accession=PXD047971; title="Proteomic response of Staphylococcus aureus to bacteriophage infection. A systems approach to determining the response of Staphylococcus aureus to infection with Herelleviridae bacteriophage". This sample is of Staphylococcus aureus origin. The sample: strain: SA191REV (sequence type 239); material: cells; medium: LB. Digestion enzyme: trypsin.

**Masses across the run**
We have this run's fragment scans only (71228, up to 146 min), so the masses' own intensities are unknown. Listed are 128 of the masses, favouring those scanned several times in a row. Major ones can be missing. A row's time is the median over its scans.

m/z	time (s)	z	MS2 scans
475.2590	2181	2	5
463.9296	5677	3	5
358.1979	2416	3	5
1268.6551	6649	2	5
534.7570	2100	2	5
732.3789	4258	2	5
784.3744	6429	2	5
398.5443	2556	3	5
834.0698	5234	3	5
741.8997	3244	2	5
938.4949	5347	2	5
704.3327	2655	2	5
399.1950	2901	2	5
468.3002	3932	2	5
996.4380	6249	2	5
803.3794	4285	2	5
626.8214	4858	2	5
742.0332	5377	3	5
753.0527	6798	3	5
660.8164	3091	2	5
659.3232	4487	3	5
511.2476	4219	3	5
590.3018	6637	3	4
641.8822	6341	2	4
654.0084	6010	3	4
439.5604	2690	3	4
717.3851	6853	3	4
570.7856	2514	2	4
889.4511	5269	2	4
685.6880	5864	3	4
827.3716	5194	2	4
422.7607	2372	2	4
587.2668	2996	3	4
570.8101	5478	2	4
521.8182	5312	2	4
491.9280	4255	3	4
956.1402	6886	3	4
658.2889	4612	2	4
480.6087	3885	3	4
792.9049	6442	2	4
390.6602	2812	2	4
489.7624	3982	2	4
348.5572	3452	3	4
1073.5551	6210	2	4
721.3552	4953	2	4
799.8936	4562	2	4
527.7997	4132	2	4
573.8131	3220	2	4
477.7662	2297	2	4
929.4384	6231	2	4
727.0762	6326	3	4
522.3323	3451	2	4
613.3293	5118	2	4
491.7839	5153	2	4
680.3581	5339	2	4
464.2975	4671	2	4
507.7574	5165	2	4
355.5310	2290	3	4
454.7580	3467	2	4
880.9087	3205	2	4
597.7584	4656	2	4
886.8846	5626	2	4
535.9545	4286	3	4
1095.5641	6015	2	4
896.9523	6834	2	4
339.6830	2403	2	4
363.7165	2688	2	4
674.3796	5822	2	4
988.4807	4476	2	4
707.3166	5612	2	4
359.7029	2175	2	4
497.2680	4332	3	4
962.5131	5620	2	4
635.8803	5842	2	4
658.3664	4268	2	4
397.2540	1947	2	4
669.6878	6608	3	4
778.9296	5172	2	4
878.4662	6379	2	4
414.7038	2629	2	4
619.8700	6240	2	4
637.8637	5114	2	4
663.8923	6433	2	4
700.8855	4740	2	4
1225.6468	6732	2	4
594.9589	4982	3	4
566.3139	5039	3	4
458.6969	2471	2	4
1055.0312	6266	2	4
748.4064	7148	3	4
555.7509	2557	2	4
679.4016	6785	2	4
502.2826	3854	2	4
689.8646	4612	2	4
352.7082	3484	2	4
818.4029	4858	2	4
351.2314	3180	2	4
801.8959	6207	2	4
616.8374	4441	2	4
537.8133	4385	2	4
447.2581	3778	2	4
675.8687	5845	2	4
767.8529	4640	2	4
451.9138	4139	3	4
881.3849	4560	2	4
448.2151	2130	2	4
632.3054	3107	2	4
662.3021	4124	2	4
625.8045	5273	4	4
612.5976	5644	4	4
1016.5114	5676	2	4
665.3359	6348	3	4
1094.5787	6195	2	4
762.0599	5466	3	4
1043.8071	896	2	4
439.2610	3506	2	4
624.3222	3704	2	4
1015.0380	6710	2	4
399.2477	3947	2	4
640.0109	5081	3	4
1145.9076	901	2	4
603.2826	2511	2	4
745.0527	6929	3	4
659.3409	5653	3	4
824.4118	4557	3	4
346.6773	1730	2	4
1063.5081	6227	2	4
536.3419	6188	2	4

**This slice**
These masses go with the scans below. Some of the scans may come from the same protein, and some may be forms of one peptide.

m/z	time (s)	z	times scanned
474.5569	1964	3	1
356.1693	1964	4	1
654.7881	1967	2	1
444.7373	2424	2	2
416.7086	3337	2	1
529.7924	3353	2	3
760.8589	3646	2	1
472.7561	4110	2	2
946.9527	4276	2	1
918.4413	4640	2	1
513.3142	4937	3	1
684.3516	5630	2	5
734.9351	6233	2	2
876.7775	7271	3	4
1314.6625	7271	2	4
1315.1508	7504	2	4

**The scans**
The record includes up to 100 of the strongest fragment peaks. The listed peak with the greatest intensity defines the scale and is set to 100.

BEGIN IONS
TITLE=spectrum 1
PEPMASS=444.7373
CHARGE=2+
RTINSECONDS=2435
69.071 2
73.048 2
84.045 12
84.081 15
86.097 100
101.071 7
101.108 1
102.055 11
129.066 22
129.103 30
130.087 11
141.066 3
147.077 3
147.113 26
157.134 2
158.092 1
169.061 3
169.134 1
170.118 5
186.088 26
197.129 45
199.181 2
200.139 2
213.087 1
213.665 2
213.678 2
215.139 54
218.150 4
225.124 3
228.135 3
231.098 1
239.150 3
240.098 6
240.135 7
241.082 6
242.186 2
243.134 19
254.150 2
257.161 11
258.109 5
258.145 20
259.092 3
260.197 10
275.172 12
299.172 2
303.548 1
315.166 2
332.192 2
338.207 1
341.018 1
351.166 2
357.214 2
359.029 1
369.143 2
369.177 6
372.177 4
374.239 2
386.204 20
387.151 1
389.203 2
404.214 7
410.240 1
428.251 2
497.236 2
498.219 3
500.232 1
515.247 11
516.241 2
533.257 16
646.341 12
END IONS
Call: EILEEQK
Conf.: very strong
Peaks accounted for: 147.11 is y1, 275.17 is y2, 404.21 is y3, 533.26 is y4, 646.34 is y5, 243.13 is b2, 129.10 is y1-H2O, 130.09 is y1-NH3, 257.16 is y2-H2O, 258.15 is y2-NH3, 386.20 is y3-H2O, 515.25 is y4-H2O, 225.12 is b2-H2O, 338.21 is b3-H2O, 102.06 is a1, 215.14 is a2, 231.10 is int(EE-CO), 240.10 is int(EQ-H2O), 241.08 is int(EE-H2O), 258.11 is int(EQ), 259.09 is int(EE), 369.14 is int(EEQ-H2O), 372.18 is int(LEE), 387.15 is int(EEQ), 500.23 is int(LEEQ), 84.05 is immonium E-H2O, 84.08 is immonium K-NH3, 86.10 is immonium L/I, 101.07 is immonium Q, 101.11 is immonium K

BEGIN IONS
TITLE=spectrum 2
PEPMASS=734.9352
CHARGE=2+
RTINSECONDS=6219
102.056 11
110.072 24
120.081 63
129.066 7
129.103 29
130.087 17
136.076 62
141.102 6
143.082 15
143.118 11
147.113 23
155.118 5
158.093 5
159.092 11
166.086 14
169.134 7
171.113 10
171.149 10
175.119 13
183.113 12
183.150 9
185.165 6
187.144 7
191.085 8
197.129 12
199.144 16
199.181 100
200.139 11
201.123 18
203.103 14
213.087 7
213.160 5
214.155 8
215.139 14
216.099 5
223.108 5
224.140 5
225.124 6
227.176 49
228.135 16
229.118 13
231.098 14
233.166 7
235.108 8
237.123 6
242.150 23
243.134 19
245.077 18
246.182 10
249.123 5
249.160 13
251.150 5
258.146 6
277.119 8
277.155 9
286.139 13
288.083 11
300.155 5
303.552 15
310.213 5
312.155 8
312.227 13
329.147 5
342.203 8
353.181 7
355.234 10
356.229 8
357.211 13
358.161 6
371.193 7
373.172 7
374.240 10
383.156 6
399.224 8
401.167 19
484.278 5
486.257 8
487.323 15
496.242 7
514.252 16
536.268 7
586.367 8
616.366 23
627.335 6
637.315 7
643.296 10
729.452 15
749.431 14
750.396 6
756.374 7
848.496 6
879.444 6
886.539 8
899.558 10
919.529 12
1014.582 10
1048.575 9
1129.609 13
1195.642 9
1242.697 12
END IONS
Call: ILLDDGLIELQVK
Conf.: very strong
Peaks accounted for: 147.11 is y1, 246.18 is y2, 374.24 is y3, 487.32 is y4, 616.37 is y5, 729.45 is y6, 899.56 is y8, 1014.58 is y9, 1129.61 is y10, 1242.70 is y11, 227.18 is b2, 627.34 is b6, 129.10 is y1-H2O, 130.09 is y1-NH3, 356.23 is y3-H2O, 357.21 is y3-NH3, 199.18 is a2, 286.14 is int(DGL), 288.08 is int(DDG), 342.20 is int(LLD), 353.18 is int(ELQ-H2O), 371.19 is int(ELQ), 399.22 is int(DGLI), 401.17 is int(LDDG), 484.28 is int(IELQ), 102.06 is immonium E

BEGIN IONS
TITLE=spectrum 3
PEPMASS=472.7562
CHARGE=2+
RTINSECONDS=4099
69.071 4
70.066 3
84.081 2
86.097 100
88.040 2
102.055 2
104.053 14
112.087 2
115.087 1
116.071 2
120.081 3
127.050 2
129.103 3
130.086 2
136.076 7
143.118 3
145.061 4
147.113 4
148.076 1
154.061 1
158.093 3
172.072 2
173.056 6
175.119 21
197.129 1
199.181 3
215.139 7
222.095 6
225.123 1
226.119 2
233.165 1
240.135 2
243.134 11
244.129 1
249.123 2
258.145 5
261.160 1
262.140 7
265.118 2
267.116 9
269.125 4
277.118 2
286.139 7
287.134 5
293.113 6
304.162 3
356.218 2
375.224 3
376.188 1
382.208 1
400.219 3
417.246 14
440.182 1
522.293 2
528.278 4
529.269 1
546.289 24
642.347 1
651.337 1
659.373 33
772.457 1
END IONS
Call: DGIIELER
Conf.: very strong
Peaks accounted for: 175.12 is y1, 304.16 is y2, 417.25 is y3, 546.29 is y4, 659.37 is y5, 772.46 is y6, 173.06 is b2, 286.14 is b3, 158.09 is y1-NH3, 287.13 is y2-NH3, 400.22 is y3-NH3, 528.28 is y4-H2O, 642.35 is y5-NH3, 88.04 is a1, 145.06 is a2, 258.15 is a3, 215.14 is int(IE-CO), 225.12 is int(IE-H2O), 243.13 is int(IE), 356.22 is int(IIE), 86.10 is immonium L/I, 102.06 is immonium E, 112.09 is immonium R-NH3

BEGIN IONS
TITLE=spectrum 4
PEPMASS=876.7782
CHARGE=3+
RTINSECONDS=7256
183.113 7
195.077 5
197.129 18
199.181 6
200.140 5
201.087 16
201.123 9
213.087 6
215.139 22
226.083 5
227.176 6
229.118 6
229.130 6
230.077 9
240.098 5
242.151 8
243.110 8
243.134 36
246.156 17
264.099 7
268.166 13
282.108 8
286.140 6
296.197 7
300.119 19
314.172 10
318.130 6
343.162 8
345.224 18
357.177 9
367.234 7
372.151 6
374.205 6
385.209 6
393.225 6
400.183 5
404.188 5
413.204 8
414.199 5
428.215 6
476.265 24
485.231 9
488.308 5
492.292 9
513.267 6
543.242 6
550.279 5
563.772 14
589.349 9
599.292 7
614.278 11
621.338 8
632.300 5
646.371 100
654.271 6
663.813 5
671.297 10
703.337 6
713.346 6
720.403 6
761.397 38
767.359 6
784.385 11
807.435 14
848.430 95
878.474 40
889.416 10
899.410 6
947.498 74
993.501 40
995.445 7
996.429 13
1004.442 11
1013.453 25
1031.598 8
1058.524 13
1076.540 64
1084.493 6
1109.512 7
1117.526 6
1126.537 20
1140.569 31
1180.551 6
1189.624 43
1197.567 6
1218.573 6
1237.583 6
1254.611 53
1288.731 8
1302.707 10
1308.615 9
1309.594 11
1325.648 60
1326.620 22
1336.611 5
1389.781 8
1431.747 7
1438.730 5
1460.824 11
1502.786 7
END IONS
Call: IENQEGIDNIAEILEVSDGLMVAR
Conf.: very strong
Peaks accounted for: 246.16 is y2, 345.22 is y3, 476.27 is y4, 589.35 is y5, 646.37 is y6, 761.40 is y7, 848.43 is y8, 947.50 is y9, 1076.54 is y10, 1189.62 is y11, 1302.71 is y12, 1431.75 is y13, 1502.79 is y14, 243.13 is b2, 357.18 is b3, 485.23 is b4, 614.28 is b5, 671.30 is b6, 784.39 is b7, 899.41 is b8, 1013.45 is b9, 1126.54 is b10, 1197.57 is b11, 1326.62 is b12, 229.13 is y2-NH3, 1058.52 is y10-H2O, 654.27 is b6-NH3, 767.36 is b7-NH3, 995.45 is b9-H2O, 996.43 is b9-NH3, 1109.51 is b10-NH3, 1180.55 is b11-NH3, 1308.62 is b12-H2O, 1309.59 is b12-NH3, 215.14 is a2, 199.18 is int(IL-CO), 201.09 is int(AE), 201.12 is int(ID-CO), 227.18 is int(IL), 229.12 is int(ID), 230.08 is int(DN), 243.11 is int(NQ), 286.14 is int(GID), 314.17 is int(IAE), 343.16 is int(IDN), 372.15 is int(ENQ), 400.18 is int(GIDN), 414.20 is int(DNIA), 428.22 is int(QEGI)

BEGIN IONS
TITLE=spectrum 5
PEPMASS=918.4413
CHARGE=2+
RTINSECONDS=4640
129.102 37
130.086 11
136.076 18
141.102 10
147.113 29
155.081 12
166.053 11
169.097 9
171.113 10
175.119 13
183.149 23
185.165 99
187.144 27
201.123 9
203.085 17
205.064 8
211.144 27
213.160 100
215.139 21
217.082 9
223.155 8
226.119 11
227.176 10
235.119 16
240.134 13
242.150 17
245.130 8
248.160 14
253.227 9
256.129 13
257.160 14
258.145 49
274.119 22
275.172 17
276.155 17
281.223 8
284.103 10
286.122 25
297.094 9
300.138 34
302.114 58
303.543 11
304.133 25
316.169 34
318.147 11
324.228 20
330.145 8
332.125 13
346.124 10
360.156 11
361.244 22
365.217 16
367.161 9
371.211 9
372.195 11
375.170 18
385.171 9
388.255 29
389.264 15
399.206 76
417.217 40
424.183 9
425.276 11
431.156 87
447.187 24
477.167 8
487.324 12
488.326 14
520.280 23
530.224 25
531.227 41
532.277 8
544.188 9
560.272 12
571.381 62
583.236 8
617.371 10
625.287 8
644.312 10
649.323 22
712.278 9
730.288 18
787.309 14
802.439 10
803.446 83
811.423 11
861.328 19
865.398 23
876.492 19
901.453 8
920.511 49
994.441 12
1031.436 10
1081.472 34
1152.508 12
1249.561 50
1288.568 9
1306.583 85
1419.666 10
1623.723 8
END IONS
Call: IVCTIGPASESEEMIEK
Conf.: very strong
Peaks accounted for: 147.11 is y1, 276.16 is y2, 520.28 is y4, 649.32 is y5, 865.40 is y7, 994.44 is y8, 1081.47 is y9, 1152.51 is y10, 1249.56 is y11, 625.29 is y11 2+, 1306.58 is y12, 1419.67 is y13, 1623.72 is y15, 213.16 is b2, 316.17 is b3, 417.22 is b4, 129.10 is y1-H2O, 130.09 is y1-NH3, 258.15 is y2-H2O, 1288.57 is y12-H2O, 399.21 is b4-H2O, 185.17 is a2, 226.12 is int(GPA), 256.13 is int(PAS), 286.12 is int(VCT-H2O), 300.14 is int(CTI-H2O), 304.13 is int(VCT), 318.15 is int(CTI), 346.12 is int(ESE), 375.17 is int(CTIG), 385.17 is int(PASE), 477.17 is int(SEEM)

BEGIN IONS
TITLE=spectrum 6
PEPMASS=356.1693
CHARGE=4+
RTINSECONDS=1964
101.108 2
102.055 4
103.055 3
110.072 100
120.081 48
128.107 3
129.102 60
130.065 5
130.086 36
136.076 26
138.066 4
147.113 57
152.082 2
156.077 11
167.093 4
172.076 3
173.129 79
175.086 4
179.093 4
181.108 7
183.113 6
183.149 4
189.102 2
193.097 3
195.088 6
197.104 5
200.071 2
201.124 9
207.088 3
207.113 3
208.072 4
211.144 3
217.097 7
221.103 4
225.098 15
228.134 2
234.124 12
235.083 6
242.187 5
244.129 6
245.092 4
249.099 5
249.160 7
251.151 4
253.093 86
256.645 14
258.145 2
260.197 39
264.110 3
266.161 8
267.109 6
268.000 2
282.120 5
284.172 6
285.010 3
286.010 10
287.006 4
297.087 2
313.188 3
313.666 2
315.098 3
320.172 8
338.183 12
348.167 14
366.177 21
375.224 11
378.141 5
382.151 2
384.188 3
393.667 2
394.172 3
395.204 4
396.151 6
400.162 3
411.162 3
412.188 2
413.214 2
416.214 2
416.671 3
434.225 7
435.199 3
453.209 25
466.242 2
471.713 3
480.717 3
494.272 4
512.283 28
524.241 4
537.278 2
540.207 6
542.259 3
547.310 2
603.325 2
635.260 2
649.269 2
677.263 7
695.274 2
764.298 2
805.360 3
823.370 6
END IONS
Call: LNFSHGSHEEHK
Conf.: very strong
Peaks accounted for: 147.11 is y1, 284.17 is y2, 413.21 is y3, 207.11 is y3 2+, 542.26 is y4, 823.37 is y7, 412.19 is y7 2+, 480.72 is y8 2+, 228.13 is b2, 129.10 is y1-H2O, 130.09 is y1-NH3, 266.16 is y2-H2O, 395.20 is y3-H2O, 805.36 is y7-H2O, 471.71 is y8-H2O 2+, 264.11 is int(SHG-H2O), 282.12 is int(SHG), 378.14 is int(HEE-H2O), 396.15 is int(HEE), 411.16 is int(GSHE), 101.11 is immonium K, 102.06 is immonium E, 110.07 is immonium H, 120.08 is immonium F

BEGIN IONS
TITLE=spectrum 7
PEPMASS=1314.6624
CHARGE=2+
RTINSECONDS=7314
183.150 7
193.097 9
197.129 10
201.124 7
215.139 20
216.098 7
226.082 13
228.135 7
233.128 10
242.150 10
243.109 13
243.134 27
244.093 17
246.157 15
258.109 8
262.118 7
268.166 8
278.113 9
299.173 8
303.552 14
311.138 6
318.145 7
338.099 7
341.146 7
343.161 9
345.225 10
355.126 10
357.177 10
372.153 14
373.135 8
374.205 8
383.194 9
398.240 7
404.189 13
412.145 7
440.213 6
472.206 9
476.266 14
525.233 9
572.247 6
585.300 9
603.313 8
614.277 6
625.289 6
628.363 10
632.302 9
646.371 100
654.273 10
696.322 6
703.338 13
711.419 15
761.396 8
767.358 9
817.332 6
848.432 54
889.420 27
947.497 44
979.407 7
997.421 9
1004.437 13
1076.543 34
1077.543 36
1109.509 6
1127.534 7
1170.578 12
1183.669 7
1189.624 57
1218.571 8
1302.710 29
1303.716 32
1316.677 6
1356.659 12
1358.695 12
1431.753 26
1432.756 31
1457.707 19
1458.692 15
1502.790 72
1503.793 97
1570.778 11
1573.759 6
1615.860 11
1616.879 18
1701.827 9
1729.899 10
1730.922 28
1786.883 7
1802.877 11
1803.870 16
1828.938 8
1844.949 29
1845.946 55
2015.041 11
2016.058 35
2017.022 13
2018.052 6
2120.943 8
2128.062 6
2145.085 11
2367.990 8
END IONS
The same neutral mass as scan 4, in a different charge state. Shared peaks include that scan's y7, y8, y9, y10, y11, y12, y13 and y14.
Call: IENQEGIDNIAEILEVSDGLMVAR
Conf.: very strong
Peaks accounted for: 246.16 is y2, 345.23 is y3, 476.27 is y4, 646.37 is y6, 761.40 is y7, 848.43 is y8, 947.50 is y9, 1076.54 is y10, 1189.62 is y11, 1302.71 is y12, 1431.75 is y13, 1502.79 is y14, 1615.86 is y15, 1729.90 is y16, 1844.95 is y17, 2015.04 is y19, 243.13 is b2, 357.18 is b3, 614.28 is b5, 654.27 is b6-NH3, 767.36 is b7-NH3, 1109.51 is b10-NH3, 215.14 is a2, 299.17 is int(NIA), 343.16 is int(IDN), 372.15 is int(ENQ), 1077.54 is y10 M+1, 1303.72 is y12 M+1, 1432.76 is y13 M+1, 1503.79 is y14 M+1, 1845.95 is y17 M+1

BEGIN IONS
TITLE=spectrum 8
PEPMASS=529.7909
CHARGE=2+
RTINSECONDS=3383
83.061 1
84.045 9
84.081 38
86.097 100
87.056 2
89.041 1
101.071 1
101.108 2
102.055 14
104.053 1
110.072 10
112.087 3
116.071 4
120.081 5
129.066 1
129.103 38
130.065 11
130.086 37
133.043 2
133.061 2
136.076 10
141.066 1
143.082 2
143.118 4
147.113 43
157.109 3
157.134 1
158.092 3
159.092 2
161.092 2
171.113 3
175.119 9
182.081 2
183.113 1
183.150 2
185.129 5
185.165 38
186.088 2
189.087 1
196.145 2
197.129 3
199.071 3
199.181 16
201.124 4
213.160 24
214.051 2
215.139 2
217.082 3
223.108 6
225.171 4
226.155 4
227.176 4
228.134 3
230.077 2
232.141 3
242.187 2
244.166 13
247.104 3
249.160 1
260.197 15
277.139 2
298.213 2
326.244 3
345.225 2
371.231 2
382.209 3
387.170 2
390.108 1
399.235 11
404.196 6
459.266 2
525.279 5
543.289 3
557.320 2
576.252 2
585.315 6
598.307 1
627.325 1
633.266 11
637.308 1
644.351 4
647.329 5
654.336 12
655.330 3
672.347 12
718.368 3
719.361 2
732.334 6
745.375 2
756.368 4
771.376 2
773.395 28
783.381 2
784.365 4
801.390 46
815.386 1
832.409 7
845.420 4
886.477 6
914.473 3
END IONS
Call: VILVGGDC(cam)PK via the M+1 peak
Conf.: moderate
Peaks accounted for: 147.11 is y1, 244.17 is y2, 404.20 is y3, 633.27 is y6, 732.33 is y7, 845.42 is y8, 213.16 is b2, 326.24 is b3, 129.10 is y1-H2O, 130.09 is y1-NH3, 226.16 is y2-H2O, 387.17 is y3-NH3, 185.17 is a2, 230.08 is int(GGD), 390.11 is int(GGDC(cam)), 84.08 is immonium K-NH3, 86.10 is immonium L/I, 101.11 is immonium K, 133.04 is immonium C(cam)
Further peaks fit a co-eluting peptide: LINAGMNVAR, charge 2, m/z 529.79; its peaks: 175.12 is y1, 227.18 is b2, 345.23 is y3, 459.27 is y4, 647.33 is y6, 718.37 is y7, 832.41 is y8

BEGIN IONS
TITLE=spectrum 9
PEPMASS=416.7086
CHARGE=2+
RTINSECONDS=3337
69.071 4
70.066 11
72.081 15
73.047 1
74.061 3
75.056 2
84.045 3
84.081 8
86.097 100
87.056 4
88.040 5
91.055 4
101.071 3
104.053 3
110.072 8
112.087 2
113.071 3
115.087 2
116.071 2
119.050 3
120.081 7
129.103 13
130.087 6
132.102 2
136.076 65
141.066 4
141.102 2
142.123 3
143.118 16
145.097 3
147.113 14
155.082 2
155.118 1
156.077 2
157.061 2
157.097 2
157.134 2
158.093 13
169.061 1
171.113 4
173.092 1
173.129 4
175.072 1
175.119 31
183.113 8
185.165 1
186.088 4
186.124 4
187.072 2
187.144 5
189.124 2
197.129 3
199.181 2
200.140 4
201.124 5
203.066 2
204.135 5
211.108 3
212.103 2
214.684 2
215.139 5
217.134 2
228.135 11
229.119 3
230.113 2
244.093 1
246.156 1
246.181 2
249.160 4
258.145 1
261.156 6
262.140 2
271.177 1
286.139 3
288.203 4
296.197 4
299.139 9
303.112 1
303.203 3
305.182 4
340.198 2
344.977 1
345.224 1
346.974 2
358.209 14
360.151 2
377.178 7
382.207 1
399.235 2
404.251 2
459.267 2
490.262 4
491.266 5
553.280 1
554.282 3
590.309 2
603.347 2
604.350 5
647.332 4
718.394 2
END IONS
Call: NAGMNVAR
Conf.: strong
Peaks accounted for: 175.12 is y1, 246.16 is y2, 345.22 is y3, 459.27 is y4, 590.31 is y5, 647.33 is y6, 186.09 is b2, 169.06 is b2-NH3, 87.06 is a1, 158.09 is a2, 72.08 is immonium V, 104.05 is immonium M, 112.09 is immonium R-NH3

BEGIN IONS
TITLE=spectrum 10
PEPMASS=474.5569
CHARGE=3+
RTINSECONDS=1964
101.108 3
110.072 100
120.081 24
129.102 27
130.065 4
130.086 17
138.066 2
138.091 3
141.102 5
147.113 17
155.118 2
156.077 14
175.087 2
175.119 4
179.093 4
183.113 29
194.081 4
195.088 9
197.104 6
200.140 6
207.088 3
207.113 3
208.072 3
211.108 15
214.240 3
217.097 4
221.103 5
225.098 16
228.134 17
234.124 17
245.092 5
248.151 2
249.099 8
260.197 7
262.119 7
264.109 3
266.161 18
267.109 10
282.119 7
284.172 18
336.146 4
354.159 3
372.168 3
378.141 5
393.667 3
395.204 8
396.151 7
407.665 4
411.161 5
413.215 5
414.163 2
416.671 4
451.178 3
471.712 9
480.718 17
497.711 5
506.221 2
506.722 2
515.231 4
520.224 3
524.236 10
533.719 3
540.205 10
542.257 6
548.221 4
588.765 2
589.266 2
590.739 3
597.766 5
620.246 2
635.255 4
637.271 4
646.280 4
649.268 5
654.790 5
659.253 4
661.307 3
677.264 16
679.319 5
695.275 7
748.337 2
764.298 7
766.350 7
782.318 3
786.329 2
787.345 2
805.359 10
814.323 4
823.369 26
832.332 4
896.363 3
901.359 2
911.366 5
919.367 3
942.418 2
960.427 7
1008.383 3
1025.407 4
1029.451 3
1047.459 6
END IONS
The same neutral mass as scan 6, at another charge and at about the same time. Recurring here: that scan's b2, y1, y2, y3, y3 2+, y4, y7 and y8 2+.
Call: LNFSHGSHEEHK
Conf.: very strong
Peaks accounted for: 147.11 is y1, 284.17 is y2, 413.22 is y3, 207.11 is y3 2+, 542.26 is y4, 679.32 is y5, 766.35 is y6, 823.37 is y7, 960.43 is y8, 480.72 is y8 2+, 1047.46 is y9, 524.24 is y9 2+, 597.77 is y10 2+, 654.79 is y11 2+, 228.13 is b2, 129.10 is y1-H2O, 130.09 is y1-NH3, 266.16 is y2-H2O, 395.20 is y3-H2O, 661.31 is y5-H2O, 748.34 is y6-H2O, 805.36 is y7-H2O, 942.42 is y8-H2O, 471.71 is y8-H2O 2+, 1029.45 is y9-H2O, 515.23 is y9-H2O 2+, 588.77 is y10-H2O 2+, 646.28 is y11-NH3 2+, 211.11 is b2-NH3, 200.14 is a2, 195.09 is int(HG), 197.10 is int(SH-CO), 207.09 is int(SH-H2O), 225.10 is int(SH), 234.12 is int(NF-CO), 249.10 is int(HE-H2O), 262.12 is int(NF), 264.11 is int(SHG-H2O), 267.11 is int(HE), 282.12 is int(SHG), 354.16 is int(FSH-H2O), 372.17 is int(FSH), 378.14 is int(HEE-H2O), 396.15 is int(HEE), 411.16 is int(GSHE), 101.11 is immonium K, 110.07 is immonium H, 120.08 is immonium F, 589.27 is y10-H2O 2+ M+1

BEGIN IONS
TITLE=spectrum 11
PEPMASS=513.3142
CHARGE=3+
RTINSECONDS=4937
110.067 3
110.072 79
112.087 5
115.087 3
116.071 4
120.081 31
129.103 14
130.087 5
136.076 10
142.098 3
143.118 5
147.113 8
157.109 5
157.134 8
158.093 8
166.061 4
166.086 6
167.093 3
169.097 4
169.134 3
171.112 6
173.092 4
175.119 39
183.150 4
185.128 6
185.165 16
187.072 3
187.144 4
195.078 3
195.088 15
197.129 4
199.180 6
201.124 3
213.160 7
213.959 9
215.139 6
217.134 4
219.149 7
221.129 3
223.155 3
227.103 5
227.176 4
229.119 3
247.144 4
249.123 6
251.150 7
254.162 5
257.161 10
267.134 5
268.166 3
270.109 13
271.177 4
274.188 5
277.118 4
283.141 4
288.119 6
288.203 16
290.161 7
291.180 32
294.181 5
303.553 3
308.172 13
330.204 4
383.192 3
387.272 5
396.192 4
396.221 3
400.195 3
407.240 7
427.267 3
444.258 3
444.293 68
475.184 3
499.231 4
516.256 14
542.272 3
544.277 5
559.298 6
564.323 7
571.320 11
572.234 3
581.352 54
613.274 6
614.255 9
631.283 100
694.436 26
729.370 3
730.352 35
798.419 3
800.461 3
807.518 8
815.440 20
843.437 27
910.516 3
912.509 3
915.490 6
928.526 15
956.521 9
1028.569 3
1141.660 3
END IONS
Call: IVAILLDTKGPEIR
Conf.: strong
Peaks accounted for: 175.12 is y1, 288.20 is y2, 571.32 is y5, 800.46 is y7, 915.49 is y8, 1028.57 is y9, 1141.66 is y10, 213.16 is b2, 157.11 is y1-H2O, 158.09 is y1-NH3, 271.18 is y2-NH3, 185.17 is a2, 112.09 is immonium R-NH3

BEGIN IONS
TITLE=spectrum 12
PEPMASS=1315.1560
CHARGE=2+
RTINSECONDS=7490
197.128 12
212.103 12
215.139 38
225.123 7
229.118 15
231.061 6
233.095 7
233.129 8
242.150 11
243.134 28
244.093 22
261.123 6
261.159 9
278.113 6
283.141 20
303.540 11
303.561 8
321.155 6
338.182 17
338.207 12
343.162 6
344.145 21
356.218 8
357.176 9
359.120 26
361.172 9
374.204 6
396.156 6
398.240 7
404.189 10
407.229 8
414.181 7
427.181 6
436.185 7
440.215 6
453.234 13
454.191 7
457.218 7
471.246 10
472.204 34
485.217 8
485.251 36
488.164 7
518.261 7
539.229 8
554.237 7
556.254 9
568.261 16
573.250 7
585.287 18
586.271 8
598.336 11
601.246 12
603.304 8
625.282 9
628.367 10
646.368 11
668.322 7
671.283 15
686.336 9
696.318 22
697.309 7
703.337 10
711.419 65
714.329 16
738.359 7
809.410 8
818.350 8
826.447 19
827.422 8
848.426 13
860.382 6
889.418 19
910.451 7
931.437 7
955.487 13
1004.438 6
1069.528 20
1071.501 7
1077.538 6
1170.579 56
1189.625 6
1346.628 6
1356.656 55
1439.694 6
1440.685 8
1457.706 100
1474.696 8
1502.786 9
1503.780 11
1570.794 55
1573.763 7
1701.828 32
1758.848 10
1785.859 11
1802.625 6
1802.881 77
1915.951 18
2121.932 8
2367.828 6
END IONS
Call: IENQEGIDN(deam)IAEILEVSDGLMVAR
Conf.: very weak
Could also be: IENQ(deam)EGIDNIAEILEVSDGLMVAR [very weak]
Fragments explained for the first candidate: 646.37 is y6, 848.43 is y8, 1189.63 is y11, 1502.79 is y14, 243.13 is b2, 357.18 is b3, 1440.69 is b13, 225.12 is b2-H2O, 215.14 is a2, 1503.78 is y14 M+1

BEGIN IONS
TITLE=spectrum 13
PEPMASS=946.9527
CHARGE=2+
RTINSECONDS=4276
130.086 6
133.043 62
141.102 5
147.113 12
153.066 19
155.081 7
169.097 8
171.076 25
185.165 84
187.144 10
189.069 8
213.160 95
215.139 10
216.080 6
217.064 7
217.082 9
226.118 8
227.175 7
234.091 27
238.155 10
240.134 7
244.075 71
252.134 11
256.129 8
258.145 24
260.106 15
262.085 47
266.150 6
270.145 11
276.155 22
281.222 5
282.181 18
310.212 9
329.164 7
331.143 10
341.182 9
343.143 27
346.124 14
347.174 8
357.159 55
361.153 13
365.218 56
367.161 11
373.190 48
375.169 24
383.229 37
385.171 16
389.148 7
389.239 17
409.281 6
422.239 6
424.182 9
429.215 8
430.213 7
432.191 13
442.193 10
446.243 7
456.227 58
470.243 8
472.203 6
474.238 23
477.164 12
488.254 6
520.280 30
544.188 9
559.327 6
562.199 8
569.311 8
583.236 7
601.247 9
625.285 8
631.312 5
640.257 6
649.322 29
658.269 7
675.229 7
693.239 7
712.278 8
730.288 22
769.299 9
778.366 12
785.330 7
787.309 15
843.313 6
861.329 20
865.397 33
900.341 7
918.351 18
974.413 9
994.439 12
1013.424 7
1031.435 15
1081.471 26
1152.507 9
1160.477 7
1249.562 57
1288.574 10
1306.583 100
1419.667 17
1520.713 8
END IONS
Against scan 5, the neutral mass is about 57.02 Da heavier. The peaks in common include that scan's y7, y8, y9, y10, y11, y11 2+, y12 and y13. Shifted by that mass: that scan's b3 to 373.19, b4 to 474.24.
Call: IVC(cam)TIGPASESEEMIEK
Conf.: very strong
Peaks accounted for: 147.11 is y1, 276.16 is y2, 389.24 is y3, 520.28 is y4, 649.32 is y5, 778.37 is y6, 865.40 is y7, 994.44 is y8, 1081.47 is y9, 1152.51 is y10, 1249.56 is y11, 625.29 is y11 2+, 1306.58 is y12, 1419.67 is y13, 1520.71 is y14, 213.16 is b2, 373.19 is b3, 474.24 is b4, 130.09 is y1-NH3, 258.15 is y2-H2O, 631.31 is y5-H2O, 1288.57 is y12-H2O, 456.23 is b4-H2O, 569.31 is b5-H2O, 185.17 is a2, 446.24 is a4, 141.10 is int(PA-CO), 155.08 is int(GP), 169.10 is int(PA), 187.14 is int(TI-CO), 215.14 is int(TI), 217.08 is int(SE), 226.12 is int(GPA), 234.09 is int(C(cam)T-CO), 244.08 is int(C(cam)T-H2O), 256.13 is int(PAS), 260.11 is int(VC(cam)), 262.09 is int(C(cam)T), 343.14 is int(VC(cam)T-H2O), 346.12 is int(ESE), 357.16 is int(C(cam)TI-H2O), 361.15 is int(VC(cam)T), 375.17 is int(C(cam)TI), 385.17 is int(PASE), 432.19 is int(C(cam)TIG), 472.20 is int(PASES), 477.16 is int(SEEM), 601.25 is int(PASESE), 133.04 is immonium C(cam)

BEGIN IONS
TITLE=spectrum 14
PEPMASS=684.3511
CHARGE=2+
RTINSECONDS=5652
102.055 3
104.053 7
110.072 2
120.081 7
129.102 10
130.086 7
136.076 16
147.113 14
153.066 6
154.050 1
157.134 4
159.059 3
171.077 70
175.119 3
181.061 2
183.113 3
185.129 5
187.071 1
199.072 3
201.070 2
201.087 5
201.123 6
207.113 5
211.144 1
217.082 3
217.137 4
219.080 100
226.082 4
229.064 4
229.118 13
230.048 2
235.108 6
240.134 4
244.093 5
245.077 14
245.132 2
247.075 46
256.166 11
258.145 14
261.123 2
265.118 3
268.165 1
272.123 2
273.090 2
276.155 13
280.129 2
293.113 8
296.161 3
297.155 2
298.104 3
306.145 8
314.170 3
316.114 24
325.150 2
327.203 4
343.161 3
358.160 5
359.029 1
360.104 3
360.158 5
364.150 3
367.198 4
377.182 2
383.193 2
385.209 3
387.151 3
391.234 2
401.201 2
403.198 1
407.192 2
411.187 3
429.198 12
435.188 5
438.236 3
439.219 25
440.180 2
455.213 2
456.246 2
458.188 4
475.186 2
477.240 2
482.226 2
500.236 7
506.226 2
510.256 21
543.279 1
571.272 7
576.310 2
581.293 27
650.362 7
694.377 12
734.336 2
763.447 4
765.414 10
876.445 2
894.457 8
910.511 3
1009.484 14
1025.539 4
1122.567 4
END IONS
Call: ENVDFIAASFVR
Conf.: strong
Peaks accounted for: 175.12 is y1, 650.36 is y6, 763.45 is y7, 910.51 is y8, 1025.54 is y9, 244.09 is b2, 343.16 is b3, 458.19 is b4, 226.08 is b2-H2O, 325.15 is b3-H2O, 440.18 is b4-H2O, 102.06 is a1, 120.08 is immonium F
Further peaks fit a co-eluting peptide: DMLDEAIAAYEK, charge 2, m/z 684.82; its peaks: 147.11 is y1, 247.08 is b2, 276.16 is y2, 360.16 is b3, 439.22 is y3, 475.19 is b4, 510.26 is y4, 581.29 is y5, 694.38 is y6, 765.41 is y7, 894.46 is y8, 1009.48 is y9, 1122.57 is y10

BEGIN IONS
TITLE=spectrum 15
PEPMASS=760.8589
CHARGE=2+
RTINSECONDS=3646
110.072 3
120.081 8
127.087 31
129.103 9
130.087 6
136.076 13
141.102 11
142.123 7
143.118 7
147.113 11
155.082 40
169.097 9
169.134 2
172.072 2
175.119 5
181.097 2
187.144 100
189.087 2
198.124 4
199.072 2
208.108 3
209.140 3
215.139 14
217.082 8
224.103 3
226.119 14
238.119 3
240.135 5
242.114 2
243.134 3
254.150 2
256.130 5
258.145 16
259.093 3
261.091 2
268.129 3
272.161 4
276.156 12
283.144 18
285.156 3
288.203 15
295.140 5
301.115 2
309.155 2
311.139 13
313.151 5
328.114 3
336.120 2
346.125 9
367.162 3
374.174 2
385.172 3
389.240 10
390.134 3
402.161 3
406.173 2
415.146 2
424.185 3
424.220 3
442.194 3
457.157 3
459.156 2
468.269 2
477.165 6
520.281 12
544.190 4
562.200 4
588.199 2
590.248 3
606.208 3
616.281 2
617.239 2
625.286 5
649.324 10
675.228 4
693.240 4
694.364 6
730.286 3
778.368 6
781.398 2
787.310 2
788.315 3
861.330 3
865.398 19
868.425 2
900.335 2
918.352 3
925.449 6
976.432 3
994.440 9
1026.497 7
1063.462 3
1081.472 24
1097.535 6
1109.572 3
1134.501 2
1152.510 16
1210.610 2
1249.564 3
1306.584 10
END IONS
Relative to scan 5, this peptide measures about 315.16 Da lighter. The peaks in common include that scan's y5, y7, y8, y9, y10, y11, y11 2+ and y12.
Call: TIGPASESEEMIEK
Conf.: very strong
Peaks accounted for: 147.11 is y1, 276.16 is y2, 389.24 is y3, 520.28 is y4, 649.32 is y5, 778.37 is y6, 865.40 is y7, 994.44 is y8, 1081.47 is y9, 1152.51 is y10, 1249.56 is y11, 625.29 is y11 2+, 1306.58 is y12, 215.14 is b2, 272.16 is b3, 129.10 is y1-H2O, 130.09 is y1-NH3, 258.15 is y2-H2O, 976.43 is y8-H2O, 1063.46 is y9-H2O, 1134.50 is y10-H2O, 616.28 is y11-H2O 2+, 254.15 is b3-H2O, 187.14 is a2, 127.09 is int(GP-CO), 141.10 is int(PA-CO), 155.08 is int(GP), 169.10 is int(PA), 189.09 is int(SE-CO), 199.07 is int(SE-H2O), 217.08 is int(SE), 226.12 is int(GPA), 238.12 is int(PAS-H2O), 243.13 is int(IE), 256.13 is int(PAS), 259.09 is int(EE), 261.09 is int(EM), 313.15 is int(GPAS), 328.11 is int(ESE-H2O), 346.13 is int(ESE), 374.17 is int(EMI), 385.17 is int(PASE), 390.13 is int(EEM), 477.17 is int(SEEM)

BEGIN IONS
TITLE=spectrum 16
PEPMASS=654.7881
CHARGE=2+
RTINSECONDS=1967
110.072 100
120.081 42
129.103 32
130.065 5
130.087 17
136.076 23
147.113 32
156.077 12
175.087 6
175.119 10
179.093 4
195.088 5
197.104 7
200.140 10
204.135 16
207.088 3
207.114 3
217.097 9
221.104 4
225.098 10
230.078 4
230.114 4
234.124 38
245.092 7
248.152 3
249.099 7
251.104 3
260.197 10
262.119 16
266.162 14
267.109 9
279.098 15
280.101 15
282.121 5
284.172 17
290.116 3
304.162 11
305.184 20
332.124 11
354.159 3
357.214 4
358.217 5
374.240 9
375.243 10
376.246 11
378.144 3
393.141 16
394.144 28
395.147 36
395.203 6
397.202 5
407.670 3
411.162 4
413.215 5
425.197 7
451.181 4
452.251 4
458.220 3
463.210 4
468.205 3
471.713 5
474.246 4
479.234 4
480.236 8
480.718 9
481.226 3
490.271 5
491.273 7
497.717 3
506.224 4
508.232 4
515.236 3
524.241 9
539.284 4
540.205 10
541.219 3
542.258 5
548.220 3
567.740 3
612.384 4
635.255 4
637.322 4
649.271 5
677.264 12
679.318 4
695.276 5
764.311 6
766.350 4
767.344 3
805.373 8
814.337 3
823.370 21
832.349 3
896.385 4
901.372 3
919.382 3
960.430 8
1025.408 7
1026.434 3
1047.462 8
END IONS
Against scan 6, this peptide measures about 113.09 Da lighter. Shared peaks include scan 6's y1, y2, y3, y4, y7 and y8 2+.
Call: NFSHGSHEEHK
Conf.: very strong
Peaks accounted for: 147.11 is y1, 284.17 is y2, 413.22 is y3, 542.26 is y4, 679.32 is y5, 766.35 is y6, 823.37 is y7, 960.43 is y8, 480.72 is y8 2+, 1047.46 is y9, 262.12 is b2, 1025.41 is b9, 129.10 is y1-H2O, 130.09 is y1-NH3, 266.16 is y2-H2O, 395.20 is y3-H2O, 471.71 is y8-H2O 2+, 245.09 is b2-NH3, 332.12 is b3-NH3, 234.12 is a2, 195.09 is int(HG), 197.10 is int(SH-CO), 207.09 is int(SH-H2O), 225.10 is int(SH), 249.10 is int(HE-H2O), 267.11 is int(HE), 282.12 is int(SHG), 411.16 is int(GSHE), 110.07 is immonium H, 120.08 is immonium F

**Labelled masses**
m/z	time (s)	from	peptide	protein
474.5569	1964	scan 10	LNFSHGSHEEHK	pyk
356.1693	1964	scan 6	LNFSHGSHEEHK	pyk
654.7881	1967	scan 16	NFSHGSHEEHK	pyk
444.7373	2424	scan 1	EILEEQK	pyk
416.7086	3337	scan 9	NAGMNVAR	pyk
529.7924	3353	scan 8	VILVGGDC(cam)PK via the M+1 peak (uncertain)	-
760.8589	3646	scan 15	TIGPASESEEMIEK	pyk
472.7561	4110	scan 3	DGIIELER	pyk
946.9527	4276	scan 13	IVC(cam)TIGPASESEEMIEK	pyk
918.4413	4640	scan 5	IVCTIGPASESEEMIEK	pyk
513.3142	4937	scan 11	IVAILLDTKGPEIR	pyk
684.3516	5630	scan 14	ENVDFIAASFVR	pyk
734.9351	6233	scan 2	ILLDDGLIELQVK	pyk
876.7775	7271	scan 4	IENQEGIDNIAEILEVSDGLMVAR	pyk
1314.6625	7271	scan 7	IENQEGIDNIAEILEVSDGLMVAR	pyk
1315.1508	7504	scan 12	IENQEGIDN(deam)IAEILEVSDGLMVAR (only a guess)	pyk, if the peptide is right

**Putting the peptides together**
- Scans 1, 2, 3, 4, 5, 6, 7, 9, 10, 11, 13, 14, 15 and 16: 11 peptides of Pyruvate kinase (pyk, Q99TG5). These scans cover residues 6-22, 25-44, 60-73, 79-86, 121-133, 184-195, 205-211 and 220-243 of its 585 residues. Scan 12 may belong here too.